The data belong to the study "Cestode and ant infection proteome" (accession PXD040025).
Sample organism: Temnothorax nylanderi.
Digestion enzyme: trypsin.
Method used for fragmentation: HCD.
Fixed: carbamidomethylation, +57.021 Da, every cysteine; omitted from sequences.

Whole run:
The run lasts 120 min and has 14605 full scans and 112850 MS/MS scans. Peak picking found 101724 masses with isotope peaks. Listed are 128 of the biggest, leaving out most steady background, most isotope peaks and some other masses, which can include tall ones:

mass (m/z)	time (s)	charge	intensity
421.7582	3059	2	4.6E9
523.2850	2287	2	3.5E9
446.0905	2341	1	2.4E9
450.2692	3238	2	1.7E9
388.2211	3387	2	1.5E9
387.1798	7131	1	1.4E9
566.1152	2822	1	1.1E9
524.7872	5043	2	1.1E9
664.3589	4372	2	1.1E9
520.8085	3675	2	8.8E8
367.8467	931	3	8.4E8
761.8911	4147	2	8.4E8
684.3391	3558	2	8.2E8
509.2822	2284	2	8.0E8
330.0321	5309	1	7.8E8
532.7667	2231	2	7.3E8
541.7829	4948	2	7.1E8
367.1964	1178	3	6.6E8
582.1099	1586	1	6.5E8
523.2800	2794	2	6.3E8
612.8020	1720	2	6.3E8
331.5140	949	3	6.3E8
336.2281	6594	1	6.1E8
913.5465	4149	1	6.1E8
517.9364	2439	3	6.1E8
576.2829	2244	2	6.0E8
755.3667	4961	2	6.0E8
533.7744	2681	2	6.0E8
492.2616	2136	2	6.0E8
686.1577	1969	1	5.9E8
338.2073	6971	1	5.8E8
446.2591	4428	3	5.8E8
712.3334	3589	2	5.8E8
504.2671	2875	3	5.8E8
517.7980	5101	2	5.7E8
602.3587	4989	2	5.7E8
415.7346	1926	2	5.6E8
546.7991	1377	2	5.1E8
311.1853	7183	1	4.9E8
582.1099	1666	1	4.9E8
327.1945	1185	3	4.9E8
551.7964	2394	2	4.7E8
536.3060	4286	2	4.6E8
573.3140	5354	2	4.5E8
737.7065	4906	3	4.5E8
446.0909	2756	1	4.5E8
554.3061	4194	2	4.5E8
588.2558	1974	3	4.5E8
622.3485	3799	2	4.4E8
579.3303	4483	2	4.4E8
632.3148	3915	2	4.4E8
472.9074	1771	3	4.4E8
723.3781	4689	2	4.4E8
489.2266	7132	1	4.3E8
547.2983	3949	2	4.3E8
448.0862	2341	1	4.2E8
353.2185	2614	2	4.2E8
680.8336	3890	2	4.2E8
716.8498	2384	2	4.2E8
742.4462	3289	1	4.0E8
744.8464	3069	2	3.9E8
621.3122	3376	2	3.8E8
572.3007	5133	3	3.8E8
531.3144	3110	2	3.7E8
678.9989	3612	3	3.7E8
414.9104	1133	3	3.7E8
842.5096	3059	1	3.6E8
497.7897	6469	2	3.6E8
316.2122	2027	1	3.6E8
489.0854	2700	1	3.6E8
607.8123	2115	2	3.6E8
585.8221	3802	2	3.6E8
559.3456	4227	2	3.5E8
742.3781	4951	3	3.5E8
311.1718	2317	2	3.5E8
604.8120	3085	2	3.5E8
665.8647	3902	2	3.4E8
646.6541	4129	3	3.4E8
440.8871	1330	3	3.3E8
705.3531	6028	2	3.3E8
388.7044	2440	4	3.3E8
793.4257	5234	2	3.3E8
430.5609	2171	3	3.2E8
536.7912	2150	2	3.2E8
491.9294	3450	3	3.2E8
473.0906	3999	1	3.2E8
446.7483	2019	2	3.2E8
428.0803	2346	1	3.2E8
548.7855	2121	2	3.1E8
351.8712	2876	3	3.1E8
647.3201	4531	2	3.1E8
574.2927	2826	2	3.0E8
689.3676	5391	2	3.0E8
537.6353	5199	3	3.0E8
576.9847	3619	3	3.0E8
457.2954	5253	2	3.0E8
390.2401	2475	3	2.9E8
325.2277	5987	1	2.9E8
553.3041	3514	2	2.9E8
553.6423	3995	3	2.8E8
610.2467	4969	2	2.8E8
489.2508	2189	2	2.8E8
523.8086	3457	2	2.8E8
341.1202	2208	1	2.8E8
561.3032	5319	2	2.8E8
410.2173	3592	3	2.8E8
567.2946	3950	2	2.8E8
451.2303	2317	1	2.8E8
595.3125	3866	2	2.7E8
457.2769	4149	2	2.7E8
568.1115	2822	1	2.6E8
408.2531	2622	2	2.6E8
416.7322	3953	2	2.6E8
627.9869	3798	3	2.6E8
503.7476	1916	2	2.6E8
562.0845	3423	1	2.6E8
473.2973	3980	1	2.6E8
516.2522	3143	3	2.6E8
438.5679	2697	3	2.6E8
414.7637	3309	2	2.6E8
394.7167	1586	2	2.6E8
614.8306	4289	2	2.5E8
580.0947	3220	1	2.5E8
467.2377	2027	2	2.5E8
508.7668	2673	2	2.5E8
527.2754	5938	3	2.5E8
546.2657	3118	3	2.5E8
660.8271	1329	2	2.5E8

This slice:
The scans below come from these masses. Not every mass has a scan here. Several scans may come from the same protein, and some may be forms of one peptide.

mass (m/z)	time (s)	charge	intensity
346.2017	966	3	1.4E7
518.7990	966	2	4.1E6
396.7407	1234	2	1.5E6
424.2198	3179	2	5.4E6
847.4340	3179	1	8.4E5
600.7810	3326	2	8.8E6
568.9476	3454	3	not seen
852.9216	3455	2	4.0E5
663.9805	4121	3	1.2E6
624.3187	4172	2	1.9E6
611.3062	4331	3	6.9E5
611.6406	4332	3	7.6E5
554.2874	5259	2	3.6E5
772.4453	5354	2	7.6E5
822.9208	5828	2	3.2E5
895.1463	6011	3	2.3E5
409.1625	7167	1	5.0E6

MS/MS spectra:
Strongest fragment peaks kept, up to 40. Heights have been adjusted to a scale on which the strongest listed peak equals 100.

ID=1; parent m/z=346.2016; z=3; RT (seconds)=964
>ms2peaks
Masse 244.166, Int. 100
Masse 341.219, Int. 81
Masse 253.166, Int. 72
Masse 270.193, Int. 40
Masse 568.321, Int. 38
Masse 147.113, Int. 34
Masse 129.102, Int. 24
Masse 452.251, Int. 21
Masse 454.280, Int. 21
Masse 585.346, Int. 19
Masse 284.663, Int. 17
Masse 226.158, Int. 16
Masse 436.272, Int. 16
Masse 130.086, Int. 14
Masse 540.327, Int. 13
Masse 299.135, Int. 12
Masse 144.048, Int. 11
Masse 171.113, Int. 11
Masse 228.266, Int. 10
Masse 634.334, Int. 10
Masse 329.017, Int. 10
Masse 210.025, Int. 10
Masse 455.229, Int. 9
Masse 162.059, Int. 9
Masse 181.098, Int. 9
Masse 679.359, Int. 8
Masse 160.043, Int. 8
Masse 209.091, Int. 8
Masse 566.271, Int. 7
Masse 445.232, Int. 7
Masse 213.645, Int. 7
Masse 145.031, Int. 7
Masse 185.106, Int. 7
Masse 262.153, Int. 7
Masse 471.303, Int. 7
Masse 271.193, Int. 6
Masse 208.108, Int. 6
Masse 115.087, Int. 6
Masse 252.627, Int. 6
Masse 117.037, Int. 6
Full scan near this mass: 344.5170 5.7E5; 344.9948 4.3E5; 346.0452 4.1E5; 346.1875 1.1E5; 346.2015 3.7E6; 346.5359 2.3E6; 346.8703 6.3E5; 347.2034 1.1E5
Sequence: IRPSNQPPK
Confidence: 99%
Source protein: a variant or close relative of N-acetyltransferase domain-containing protein (DBV15_09629, A0A4S2L6F3, Temnothorax longispinosus)
Fragment annotation: y2 at 244.166; y3 at 341.219; b2-NH3 at 253.166; b2 at 270.193; b5 at 568.321; y1 at 147.113; y1-H2O at 129.102; y4-NH3 at 452.251; b4 at 454.280; b5 2+ at 284.663; b4-H2O at 436.272; y1-NH3 at 130.086; a5 at 540.327; int. PSN at 299.135; y3 2+ at 171.113; b6-NH3 at 679.359

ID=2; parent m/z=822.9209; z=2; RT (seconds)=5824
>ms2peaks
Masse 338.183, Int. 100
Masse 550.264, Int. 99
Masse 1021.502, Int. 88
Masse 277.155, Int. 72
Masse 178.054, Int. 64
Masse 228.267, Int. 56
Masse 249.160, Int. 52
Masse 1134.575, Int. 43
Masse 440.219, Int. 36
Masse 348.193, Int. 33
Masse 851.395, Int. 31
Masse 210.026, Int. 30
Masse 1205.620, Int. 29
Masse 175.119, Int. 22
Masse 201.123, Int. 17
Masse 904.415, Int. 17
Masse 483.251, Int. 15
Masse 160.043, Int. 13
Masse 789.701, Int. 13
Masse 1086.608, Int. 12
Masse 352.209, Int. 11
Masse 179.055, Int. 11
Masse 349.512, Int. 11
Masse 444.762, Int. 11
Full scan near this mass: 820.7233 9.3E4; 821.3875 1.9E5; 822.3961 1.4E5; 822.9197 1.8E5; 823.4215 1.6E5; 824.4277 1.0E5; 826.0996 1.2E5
Sequence: YLYAIGLSVDPDYR
Confidence: 99%
Source protein: N-acetyltransferase domain-containing protein (DBV15_09629, A0A4S2L6F3, Temnothorax longispinosus)
Fragment annotation: y2 at 338.183; y4 at 550.264; y9 at 1021.502; b2 at 277.155; a2 at 249.160; y10 at 1134.575; b3 at 440.219; int. LYA at 348.193; y7 at 851.395; y11 at 1205.620; y1 at 175.119; int. LS at 201.123

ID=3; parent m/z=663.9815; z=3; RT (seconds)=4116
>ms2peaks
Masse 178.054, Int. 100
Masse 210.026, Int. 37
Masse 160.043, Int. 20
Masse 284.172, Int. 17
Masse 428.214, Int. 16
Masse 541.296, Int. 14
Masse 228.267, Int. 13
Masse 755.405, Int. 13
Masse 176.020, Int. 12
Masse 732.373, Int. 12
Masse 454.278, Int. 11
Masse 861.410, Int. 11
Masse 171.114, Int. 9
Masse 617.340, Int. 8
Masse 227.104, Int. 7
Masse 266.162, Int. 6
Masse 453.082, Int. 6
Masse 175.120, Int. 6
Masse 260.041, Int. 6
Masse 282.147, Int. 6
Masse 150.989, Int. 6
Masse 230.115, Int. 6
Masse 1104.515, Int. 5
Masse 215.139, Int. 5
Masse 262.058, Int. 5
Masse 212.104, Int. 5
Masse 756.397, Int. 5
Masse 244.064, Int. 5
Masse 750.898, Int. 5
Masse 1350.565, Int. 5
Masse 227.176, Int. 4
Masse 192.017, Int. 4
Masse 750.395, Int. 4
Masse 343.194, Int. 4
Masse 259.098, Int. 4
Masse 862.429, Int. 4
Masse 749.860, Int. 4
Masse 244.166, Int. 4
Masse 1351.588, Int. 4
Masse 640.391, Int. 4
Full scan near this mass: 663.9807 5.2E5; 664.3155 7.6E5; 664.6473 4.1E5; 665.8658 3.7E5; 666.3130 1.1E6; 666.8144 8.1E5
Sequence: PTTQLVDMNEEDYGLHK
Confidence: 99%
Source protein: a variant or close relative of Fatty acid synthase (LOC112463257, A0A6J1QTV7, Temnothorax curvispinosus)
Fragment annotation: y2 at 284.172; b4 at 428.214; b5 at 541.296; b7 at 755.405; y6 at 732.373; y4 at 454.278; y7 at 861.410; a2 at 171.114; y5 at 617.340; y2-H2O at 266.162; b3-H2O at 282.147; y11 at 1350.565

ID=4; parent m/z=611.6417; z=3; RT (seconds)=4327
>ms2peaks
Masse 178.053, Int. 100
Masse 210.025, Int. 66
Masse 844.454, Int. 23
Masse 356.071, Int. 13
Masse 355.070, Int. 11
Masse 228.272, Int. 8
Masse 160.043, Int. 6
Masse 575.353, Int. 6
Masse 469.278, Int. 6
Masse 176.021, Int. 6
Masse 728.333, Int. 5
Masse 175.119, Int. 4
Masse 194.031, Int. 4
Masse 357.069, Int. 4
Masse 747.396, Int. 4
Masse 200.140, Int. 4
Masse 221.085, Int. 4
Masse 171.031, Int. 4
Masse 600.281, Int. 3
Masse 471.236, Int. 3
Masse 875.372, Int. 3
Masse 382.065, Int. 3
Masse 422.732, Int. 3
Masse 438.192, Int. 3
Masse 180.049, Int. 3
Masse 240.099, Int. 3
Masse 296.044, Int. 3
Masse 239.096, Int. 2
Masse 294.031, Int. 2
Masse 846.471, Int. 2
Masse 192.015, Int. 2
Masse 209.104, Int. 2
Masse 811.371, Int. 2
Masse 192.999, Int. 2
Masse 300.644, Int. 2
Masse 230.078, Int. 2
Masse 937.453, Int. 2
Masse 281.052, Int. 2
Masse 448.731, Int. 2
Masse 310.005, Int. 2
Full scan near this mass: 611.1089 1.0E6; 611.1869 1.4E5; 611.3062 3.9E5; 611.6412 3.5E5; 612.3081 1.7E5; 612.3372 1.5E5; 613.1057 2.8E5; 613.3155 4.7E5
Sequence: HAYVEQM[+15.9949]IPGDLSSLR selected as M+1
Confidence: 99%
Source protein: a variant or close relative of Fatty acid synthase (LOC112463257, A0A6J1QTV7, Temnothorax curvispinosus)
Fragment annotation: y8 at 844.454; y5 at 575.353; b6 at 728.333; y1 at 175.119; y7 at 747.396; b5 at 600.281; b4 at 471.236; b7 at 875.372; y8 2+ at 422.732; b7 2+ at 438.192; b2 at 209.104; b7-CH4SO at 811.371; b5 2+ at 300.644

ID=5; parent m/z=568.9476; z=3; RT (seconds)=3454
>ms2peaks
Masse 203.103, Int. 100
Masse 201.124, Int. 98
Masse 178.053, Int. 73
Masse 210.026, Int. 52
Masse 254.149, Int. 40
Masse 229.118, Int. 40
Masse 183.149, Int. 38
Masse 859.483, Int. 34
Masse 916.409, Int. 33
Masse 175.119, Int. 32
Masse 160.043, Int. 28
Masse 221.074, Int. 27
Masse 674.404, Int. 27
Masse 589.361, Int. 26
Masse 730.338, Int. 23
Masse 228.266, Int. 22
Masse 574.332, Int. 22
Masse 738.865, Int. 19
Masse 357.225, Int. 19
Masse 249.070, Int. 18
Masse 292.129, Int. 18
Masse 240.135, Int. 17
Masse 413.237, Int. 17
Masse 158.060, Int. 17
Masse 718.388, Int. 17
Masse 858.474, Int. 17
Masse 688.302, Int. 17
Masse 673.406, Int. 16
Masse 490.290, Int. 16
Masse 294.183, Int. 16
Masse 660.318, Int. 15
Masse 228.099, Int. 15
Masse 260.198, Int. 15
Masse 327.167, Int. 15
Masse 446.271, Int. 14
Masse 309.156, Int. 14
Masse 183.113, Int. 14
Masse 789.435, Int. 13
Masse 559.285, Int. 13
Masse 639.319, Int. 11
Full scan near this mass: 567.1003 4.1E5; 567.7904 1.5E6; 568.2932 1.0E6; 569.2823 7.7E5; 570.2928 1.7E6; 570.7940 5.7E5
Sequence: DITRDEADAEVETLK
Confidence: 99%
Source protein: pantothenate kinase (LOC112460847, A0A6J1QLT3, Temnothorax curvispinosus)
Fragment annotation: a2 at 201.124; b2 at 229.118; b8 at 916.409; y5 at 589.361; b6 at 730.338; y13 2+ at 738.865; y6 at 718.388; y4 at 490.290; y2 at 260.198; y7 at 789.435

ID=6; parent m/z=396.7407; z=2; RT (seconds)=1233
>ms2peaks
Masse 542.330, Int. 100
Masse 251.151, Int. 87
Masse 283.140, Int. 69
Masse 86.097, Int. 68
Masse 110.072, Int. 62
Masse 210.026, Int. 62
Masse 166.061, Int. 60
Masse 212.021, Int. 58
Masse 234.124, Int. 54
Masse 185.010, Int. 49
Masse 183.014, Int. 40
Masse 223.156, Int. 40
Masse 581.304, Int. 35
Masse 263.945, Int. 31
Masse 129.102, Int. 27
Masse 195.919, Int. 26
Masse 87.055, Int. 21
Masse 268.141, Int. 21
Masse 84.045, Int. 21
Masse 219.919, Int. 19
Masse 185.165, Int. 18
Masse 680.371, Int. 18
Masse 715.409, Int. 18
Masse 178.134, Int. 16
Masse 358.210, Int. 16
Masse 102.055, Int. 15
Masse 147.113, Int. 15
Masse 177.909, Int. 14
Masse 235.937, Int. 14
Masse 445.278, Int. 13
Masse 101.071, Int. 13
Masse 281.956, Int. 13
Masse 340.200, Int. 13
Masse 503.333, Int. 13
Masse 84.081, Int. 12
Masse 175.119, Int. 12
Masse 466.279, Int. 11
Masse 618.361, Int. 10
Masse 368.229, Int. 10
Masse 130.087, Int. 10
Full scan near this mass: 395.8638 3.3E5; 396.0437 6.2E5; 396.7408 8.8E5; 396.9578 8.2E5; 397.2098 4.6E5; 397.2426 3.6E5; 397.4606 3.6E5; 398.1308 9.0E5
Sequence: LHPGQLK
Confidence: 70%
Not ruled out: other (30%)
Source protein: Pyrroline-5-carboxylate reductase (LOC112453959, A0A6J1PN91, Temnothorax curvispinosus), if the peptide is right
Fragment annotation: y5 at 542.330; b2 at 251.151; int. PGQ at 283.140; L/I immonium at 86.097; H immonium at 110.072; a2 at 223.156; y1-H2O at 129.102; Q-NH3 immonium at 84.045; y1 at 147.113; y4 at 445.278; Q immonium at 101.071; y6 2+ at 340.200; K-NH3 immonium at 84.081; y1-NH3 at 130.087

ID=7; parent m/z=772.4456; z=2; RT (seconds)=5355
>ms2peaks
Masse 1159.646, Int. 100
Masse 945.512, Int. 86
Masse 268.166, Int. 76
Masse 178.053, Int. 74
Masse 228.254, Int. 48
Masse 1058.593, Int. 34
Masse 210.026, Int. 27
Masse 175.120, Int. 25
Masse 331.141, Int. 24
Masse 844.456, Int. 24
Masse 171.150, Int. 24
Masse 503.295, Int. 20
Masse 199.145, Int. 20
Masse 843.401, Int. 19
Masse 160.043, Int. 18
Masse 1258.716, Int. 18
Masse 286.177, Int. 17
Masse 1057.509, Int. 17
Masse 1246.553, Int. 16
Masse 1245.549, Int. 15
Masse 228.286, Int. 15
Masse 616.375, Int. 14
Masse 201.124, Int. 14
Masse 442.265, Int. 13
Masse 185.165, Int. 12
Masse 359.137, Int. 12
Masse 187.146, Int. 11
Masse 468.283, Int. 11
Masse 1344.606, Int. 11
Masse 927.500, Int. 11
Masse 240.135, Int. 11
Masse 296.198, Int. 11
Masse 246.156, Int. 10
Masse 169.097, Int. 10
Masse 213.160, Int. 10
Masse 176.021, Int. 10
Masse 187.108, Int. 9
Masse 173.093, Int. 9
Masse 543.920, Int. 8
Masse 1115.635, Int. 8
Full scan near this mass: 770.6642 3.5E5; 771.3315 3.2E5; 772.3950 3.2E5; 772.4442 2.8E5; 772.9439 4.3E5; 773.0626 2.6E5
Sequence: ATLVTITNNIGSIAR
Confidence: 99%
Source protein: pantothenate kinase (LOC112460847, A0A6J1QLT3, Temnothorax curvispinosus)
Fragment annotation: y11 at 1159.646; y9 at 945.512; b3-H2O at 268.166; y10 at 1058.593; y1 at 175.120; y8 at 844.456; y5 at 503.295; y12 at 1258.716; b3 at 286.177; y6 at 616.375; int. VT at 201.124; int. LV-CO at 185.165; b5-H2O at 468.283; y9-H2O at 927.500; y2 at 246.156; int. LV at 213.160; b2 at 173.093

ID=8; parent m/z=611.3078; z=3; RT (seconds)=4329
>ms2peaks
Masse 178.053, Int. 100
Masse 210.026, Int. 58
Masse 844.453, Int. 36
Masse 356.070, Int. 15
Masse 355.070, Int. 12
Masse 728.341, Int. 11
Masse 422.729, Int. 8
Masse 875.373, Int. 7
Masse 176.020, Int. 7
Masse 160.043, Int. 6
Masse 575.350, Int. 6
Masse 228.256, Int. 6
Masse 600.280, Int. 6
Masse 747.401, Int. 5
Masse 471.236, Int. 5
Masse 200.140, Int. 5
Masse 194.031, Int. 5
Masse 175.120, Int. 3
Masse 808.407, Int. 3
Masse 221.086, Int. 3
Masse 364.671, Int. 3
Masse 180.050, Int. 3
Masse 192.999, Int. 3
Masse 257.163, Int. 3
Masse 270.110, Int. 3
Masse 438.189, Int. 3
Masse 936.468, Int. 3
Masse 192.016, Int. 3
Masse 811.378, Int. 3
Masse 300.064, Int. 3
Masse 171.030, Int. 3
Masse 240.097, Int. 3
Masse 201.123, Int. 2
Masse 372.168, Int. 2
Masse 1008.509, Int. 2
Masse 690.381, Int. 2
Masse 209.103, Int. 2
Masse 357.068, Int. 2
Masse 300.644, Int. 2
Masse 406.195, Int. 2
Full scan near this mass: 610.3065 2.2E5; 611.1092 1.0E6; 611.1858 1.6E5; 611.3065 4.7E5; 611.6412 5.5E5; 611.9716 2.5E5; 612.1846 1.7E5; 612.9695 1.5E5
Sequence: HAYVEQM[+15.9949]IPGDLSSLR
Confidence: 99%
Source protein: a variant or close relative of Fatty acid synthase (LOC112463257, A0A6J1QTV7, Temnothorax curvispinosus)
Fragment annotation: y8 at 844.453; b6 at 728.341; y8 2+ at 422.729; b7 at 875.373; y5 at 575.350; b5 at 600.280; y7 at 747.401; b4 at 471.236; y1 at 175.120; b6 2+ at 364.671; int. PGD at 270.110; b7 2+ at 438.189; b7-CH4SO at 811.378; b3 at 372.168; y6 at 690.381; b2 at 209.103; b5 2+ at 300.644

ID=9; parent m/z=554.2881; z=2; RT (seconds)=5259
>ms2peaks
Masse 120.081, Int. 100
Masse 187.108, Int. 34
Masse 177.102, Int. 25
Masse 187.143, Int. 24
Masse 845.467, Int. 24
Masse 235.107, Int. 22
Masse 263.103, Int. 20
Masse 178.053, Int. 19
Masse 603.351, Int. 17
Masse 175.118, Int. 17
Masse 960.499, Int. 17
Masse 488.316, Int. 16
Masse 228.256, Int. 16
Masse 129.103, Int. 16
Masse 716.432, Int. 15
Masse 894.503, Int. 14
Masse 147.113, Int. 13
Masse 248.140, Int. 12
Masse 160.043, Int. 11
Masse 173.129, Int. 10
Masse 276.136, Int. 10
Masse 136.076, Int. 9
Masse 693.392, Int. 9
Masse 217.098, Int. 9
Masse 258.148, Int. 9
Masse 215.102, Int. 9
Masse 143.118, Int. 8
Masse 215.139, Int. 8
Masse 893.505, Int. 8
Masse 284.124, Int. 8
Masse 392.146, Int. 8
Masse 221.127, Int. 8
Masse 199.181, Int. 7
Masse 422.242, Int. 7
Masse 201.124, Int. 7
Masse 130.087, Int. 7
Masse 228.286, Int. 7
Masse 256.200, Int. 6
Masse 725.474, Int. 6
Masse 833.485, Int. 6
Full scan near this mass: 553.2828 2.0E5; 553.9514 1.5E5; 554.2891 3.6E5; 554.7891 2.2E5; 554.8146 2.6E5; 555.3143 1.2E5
Sequence: FDELDSLIR
Confidence: 99%
Source protein: pantothenate kinase (LOC112460847, A0A6J1QLT3, Temnothorax curvispinosus)
Fragment annotation: F immonium at 120.081; y7 at 845.467; a2 at 235.107; b2 at 263.103; y5 at 603.351; y1 at 175.118; y8 at 960.499; y4 at 488.316; y6 at 716.432; int. SL-CO at 173.129; b3 at 392.146; int. SL at 201.124

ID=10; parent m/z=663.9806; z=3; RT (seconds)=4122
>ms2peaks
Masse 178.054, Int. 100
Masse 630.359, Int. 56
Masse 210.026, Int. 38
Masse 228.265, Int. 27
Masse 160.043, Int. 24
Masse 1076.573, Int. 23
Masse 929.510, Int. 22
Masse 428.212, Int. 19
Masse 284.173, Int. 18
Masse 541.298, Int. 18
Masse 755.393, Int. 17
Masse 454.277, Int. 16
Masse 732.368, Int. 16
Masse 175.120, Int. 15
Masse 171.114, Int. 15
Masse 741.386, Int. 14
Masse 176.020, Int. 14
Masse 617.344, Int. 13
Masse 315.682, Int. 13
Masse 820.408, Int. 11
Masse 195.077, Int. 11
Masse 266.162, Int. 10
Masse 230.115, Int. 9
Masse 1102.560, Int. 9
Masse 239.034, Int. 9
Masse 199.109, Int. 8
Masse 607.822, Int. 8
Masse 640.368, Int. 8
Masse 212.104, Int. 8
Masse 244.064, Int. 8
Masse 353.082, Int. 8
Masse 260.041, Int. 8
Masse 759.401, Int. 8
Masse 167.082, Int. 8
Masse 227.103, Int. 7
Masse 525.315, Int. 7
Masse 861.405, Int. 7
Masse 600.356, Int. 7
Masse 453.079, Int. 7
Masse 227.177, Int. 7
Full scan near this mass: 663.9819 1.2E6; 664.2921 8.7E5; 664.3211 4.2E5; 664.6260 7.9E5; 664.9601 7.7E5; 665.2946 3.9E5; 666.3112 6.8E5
The same precursor as scan 3 and at about the same time. Recurring here: that scan's b4, b5, b7, y2, y4, y5, y6 and y7.
Sequence: PTTQLVDMNEEDYGLHK
Confidence: 99%
Source protein: a variant or close relative of Fatty acid synthase (LOC112463257, A0A6J1QTV7, Temnothorax curvispinosus)
Fragment annotation: b4 at 428.212; y2 at 284.173; b5 at 541.298; b7 at 755.393; y4 at 454.277; y6 at 732.368; a2 at 171.114; y5 at 617.344; y2-H2O at 266.162; b2 at 199.109; b6 at 640.368; y7 at 861.405

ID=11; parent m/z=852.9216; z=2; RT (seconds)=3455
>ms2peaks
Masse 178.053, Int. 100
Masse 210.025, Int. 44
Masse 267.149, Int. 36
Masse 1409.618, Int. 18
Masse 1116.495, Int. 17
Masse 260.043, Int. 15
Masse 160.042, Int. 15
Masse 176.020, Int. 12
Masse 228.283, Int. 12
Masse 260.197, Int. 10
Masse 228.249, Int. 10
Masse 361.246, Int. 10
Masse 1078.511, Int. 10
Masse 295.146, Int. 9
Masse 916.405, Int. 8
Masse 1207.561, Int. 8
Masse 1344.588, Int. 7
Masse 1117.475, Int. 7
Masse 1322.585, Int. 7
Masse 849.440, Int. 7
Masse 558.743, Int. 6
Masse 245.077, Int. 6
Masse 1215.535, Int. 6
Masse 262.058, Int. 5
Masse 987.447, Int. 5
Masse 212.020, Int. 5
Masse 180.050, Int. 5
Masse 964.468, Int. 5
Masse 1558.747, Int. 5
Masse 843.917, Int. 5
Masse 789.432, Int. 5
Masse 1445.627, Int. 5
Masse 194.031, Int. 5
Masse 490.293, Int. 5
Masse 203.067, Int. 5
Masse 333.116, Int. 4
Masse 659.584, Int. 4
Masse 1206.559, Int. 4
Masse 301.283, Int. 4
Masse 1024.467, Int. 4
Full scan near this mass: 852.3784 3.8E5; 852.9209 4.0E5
Same neutral mass as scan 5, in a different charge state and at about the same time. Shared peaks include scan 5's b8, y2, y4 and y7.
Sequence: DITRDEADAEVETLK
Confidence: 99%
Source protein: pantothenate kinase (LOC112460847, A0A6J1QLT3, Temnothorax curvispinosus)
Fragment annotation: b10 at 1116.495; y2 at 260.197; y3 at 361.246; b8 at 916.405; b12 at 1344.588; b10 2+ at 558.743; b11 at 1215.535; b9 at 987.447; b14 at 1558.747; parent-H2O 2+ at 843.917; y7 at 789.432; b13 at 1445.627; y4 at 490.293

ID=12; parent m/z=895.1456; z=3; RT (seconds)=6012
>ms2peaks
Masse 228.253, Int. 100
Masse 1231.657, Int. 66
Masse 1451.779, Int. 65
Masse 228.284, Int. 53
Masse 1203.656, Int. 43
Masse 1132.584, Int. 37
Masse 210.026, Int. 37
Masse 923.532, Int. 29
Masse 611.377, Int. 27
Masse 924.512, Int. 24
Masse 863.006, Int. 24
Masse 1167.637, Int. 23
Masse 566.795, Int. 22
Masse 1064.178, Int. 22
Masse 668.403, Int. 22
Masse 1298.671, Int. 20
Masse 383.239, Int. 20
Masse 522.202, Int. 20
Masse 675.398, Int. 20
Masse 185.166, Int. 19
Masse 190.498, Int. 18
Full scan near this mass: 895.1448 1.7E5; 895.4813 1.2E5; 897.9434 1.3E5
Sequence: IRDLIGPM[+15.9949]YGVPATSTAFTSIISQK selected as M+1
Confidence: 90%
Source protein: N-acetyltransferase domain-containing protein (DBV15_09629, A0A4S2L6F3, Temnothorax longispinosus)
Fragment annotation: b11 at 1231.657; y14 at 1451.779; a11 at 1203.656; b10 at 1132.584; y8 at 923.532; b5 at 611.377; b10 2+ at 566.795; b6 at 668.403; b7 2+ at 383.239; y6 at 675.398

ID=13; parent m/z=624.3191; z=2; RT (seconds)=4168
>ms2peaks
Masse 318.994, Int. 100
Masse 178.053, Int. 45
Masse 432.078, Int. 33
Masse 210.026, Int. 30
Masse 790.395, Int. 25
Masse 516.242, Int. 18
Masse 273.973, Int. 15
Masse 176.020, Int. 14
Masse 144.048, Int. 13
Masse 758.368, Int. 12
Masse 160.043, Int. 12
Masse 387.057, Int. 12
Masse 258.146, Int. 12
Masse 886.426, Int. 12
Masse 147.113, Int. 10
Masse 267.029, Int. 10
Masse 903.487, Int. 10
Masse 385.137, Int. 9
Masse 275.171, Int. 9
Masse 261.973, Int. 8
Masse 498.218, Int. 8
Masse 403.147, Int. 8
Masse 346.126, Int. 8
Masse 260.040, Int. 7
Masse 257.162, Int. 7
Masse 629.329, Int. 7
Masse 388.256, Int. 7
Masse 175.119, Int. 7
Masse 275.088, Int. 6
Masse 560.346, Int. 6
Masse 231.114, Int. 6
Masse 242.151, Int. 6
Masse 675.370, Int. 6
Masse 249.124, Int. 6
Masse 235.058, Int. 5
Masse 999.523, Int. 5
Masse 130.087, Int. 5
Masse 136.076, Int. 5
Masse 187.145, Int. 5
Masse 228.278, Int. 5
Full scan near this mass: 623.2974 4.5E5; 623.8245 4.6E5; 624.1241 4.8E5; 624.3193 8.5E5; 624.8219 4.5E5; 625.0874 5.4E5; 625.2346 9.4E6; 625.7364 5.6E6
Sequence: FTIQEIPEDR
Confidence: 90%
Source protein: N-acetyltransferase domain-containing protein (DBV15_09629, A0A4S2L6F3, Temnothorax longispinosus)
Fragment annotation: y4 at 516.242; y6 at 758.368; y7 at 886.426; y5 at 629.329; y1 at 175.119; b2-H2O at 231.114; b2 at 249.124; y8 at 999.523

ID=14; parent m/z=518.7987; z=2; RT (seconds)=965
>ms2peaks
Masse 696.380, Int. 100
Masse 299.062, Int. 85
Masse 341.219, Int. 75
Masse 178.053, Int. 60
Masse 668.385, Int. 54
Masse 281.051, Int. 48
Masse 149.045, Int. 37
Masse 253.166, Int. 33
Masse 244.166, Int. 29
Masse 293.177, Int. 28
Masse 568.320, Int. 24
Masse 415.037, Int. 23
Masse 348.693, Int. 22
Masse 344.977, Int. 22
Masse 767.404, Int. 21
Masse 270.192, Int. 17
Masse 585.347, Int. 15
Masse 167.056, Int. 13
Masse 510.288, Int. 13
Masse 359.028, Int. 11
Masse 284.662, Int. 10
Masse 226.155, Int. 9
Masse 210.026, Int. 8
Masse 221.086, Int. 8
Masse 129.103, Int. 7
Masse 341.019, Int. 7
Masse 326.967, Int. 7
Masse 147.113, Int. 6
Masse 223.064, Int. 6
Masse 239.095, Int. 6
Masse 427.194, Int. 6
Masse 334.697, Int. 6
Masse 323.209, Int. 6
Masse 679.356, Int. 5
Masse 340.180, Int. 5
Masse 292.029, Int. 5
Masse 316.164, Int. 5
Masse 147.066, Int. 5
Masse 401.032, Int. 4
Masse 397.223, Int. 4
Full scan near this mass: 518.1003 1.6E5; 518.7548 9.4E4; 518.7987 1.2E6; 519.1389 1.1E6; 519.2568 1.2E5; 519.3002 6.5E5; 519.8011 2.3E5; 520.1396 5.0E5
Same neutral mass as scan 1, at another charge and at about the same time. Shared peaks include that scan's b2, b5, b5 2+, y1, y2 and y3.
Sequence: IRPSNQPPK
Confidence: 99%
Source protein: a variant or close relative of N-acetyltransferase domain-containing protein (DBV15_09629, A0A4S2L6F3, Temnothorax longispinosus)
Fragment annotation: b6 at 696.380; y3 at 341.219; a6 at 668.385; b2-NH3 at 253.166; y2 at 244.166; b5 at 568.320; b6 2+ at 348.693; y7 at 767.404; b2 at 270.192; parent-NH3 2+ at 510.288; b5 2+ at 284.662; y2-H2O at 226.155; y1-H2O at 129.103; y1 at 147.113; int. PSNQ at 427.194; y3-H2O at 323.209; b6-NH3 at 679.356; b6-NH3 2+ at 340.180; b7 2+ at 397.223

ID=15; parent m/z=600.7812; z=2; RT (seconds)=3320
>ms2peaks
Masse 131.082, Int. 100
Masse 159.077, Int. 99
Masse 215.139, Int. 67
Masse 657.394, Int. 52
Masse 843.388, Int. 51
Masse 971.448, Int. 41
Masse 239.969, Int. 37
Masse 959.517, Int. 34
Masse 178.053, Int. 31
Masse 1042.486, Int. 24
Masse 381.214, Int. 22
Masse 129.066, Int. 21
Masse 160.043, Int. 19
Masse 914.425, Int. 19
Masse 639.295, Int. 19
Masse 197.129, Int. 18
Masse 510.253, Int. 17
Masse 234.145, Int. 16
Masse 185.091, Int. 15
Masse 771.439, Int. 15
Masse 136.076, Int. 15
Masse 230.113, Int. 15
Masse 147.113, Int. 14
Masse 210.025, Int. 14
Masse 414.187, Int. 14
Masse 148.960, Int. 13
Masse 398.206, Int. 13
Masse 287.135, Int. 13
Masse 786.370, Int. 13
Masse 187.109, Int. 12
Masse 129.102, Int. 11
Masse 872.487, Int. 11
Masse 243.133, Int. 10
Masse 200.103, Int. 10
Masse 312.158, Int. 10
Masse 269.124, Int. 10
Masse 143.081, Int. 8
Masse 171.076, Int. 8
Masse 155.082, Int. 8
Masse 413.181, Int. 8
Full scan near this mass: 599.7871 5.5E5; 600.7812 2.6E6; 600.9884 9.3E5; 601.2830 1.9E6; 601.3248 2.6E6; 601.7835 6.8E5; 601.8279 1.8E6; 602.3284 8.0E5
Sequence: SAAGAGFEEFSK
Confidence: 99%
Source protein: N-acetyltransferase domain-containing protein (DBV15_09629, A0A4S2L6F3, Temnothorax longispinosus)
Fragment annotation: a2 at 131.082; b2 at 159.077; y7 at 843.388; y9 at 971.448; y10 at 1042.486; y3 at 381.214; int. AG at 129.066; y8 at 914.425; y5 at 639.295; y4 at 510.253; y2 at 234.145; b3 at 230.113; y1 at 147.113; b4 at 287.135; y6 at 786.370; y1-H2O at 129.102; int. AAG at 200.103; b4-H2O at 269.124; int. AA at 143.081

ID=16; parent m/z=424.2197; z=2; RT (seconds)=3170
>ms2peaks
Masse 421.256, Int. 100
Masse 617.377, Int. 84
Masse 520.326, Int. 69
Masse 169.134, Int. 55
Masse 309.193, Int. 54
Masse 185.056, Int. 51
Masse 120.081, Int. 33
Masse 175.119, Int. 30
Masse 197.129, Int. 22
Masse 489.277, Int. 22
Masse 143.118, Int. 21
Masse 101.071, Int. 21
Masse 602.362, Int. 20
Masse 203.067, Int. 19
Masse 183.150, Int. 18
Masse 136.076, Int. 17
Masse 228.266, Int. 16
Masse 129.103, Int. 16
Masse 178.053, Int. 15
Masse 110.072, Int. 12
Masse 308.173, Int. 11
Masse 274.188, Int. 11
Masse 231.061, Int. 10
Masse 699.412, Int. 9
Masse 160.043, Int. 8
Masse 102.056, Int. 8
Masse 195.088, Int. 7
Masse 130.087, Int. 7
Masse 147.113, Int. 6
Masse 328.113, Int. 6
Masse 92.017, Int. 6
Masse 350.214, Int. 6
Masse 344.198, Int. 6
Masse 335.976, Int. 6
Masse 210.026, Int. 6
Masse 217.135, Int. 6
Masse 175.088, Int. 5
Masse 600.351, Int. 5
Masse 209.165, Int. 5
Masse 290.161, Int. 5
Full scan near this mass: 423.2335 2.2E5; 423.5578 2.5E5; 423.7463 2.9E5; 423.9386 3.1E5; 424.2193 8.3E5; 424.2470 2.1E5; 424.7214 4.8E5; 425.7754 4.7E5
Sequence: DDPVFVR
Confidence: 98%
Source protein: N-acetyltransferase domain-containing protein (DBV15_09629, A0A4S2L6F3, Temnothorax longispinosus)
Fragment annotation: y3 at 421.256; y5 at 617.377; y4 at 520.326; int. PV-CO at 169.134; y5 2+ at 309.193; F immonium at 120.081; y1 at 175.119; int. PV at 197.129; a2 at 203.067; y2 at 274.188; b2 at 231.061; b3 at 328.113; int. PVF at 344.198; y5-NH3 at 600.351

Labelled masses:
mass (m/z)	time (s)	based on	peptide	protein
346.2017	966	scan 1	IRPSNQPPK	a variant or close relative of N-acetyltransferase domain-containing protein (A0A4S2L6F3)
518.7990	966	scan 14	IRPSNQPPK	a variant or close relative of N-acetyltransferase domain-containing protein (A0A4S2L6F3)
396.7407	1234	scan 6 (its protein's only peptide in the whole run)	LHPGQLK (uncertain)	Pyrroline-5-carboxylate reductase (A0A6J1PN91), if the peptide is right (rests on one peptide)
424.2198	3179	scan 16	DDPVFVR	N-acetyltransferase domain-containing protein (A0A4S2L6F3)
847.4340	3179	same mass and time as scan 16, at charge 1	DDPVFVR	N-acetyltransferase domain-containing protein (A0A4S2L6F3)
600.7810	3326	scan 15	SAAGAGFEEFSK	N-acetyltransferase domain-containing protein (A0A4S2L6F3)
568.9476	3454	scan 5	DITRDEADAEVETLK	pantothenate kinase (A0A6J1QLT3)
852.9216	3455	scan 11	DITRDEADAEVETLK	pantothenate kinase (A0A6J1QLT3)
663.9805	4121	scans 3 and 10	PTTQLVDMNEEDYGLHK	a variant or close relative of Fatty acid synthase (A0A6J1QTV7)
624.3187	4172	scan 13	FTIQEIPEDR	N-acetyltransferase domain-containing protein (A0A4S2L6F3)
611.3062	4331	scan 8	HAYVEQM[+15.9949]IPGDLSSLR	a variant or close relative of Fatty acid synthase (A0A6J1QTV7)
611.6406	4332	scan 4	HAYVEQM[+15.9949]IPGDLSSLR selected as M+1	a variant or close relative of Fatty acid synthase (A0A6J1QTV7)
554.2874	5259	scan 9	FDELDSLIR	pantothenate kinase (A0A6J1QLT3)
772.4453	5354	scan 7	ATLVTITNNIGSIAR	pantothenate kinase (A0A6J1QLT3)
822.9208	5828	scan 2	YLYAIGLSVDPDYR	N-acetyltransferase domain-containing protein (A0A4S2L6F3)
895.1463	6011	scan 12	IRDLIGPM[+15.9949]YGVPATSTAFTSIISQK selected as M+1	N-acetyltransferase domain-containing protein (A0A4S2L6F3)
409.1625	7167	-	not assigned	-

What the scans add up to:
- Scans 1, 2, 12, 13, 14, 15 and 16: 6 peptides of N-acetyltransferase domain-containing protein (DBV15_09629, A0A4S2L6F3, Temnothorax longispinosus) or of its close relatives.
- Scans 3, 4, 8 and 10: 2 peptides of Fatty acid synthase (LOC112463257, A0A6J1QTV7, Temnothorax curvispinosus) or of its close relatives.
- Scans 5, 7, 9 and 11: 3 peptides of pantothenate kinase (LOC112460847, A0A6J1QLT3, Temnothorax curvispinosus). These scans cover residues 64-78, 168-176 and 321-335 of its 400 residues.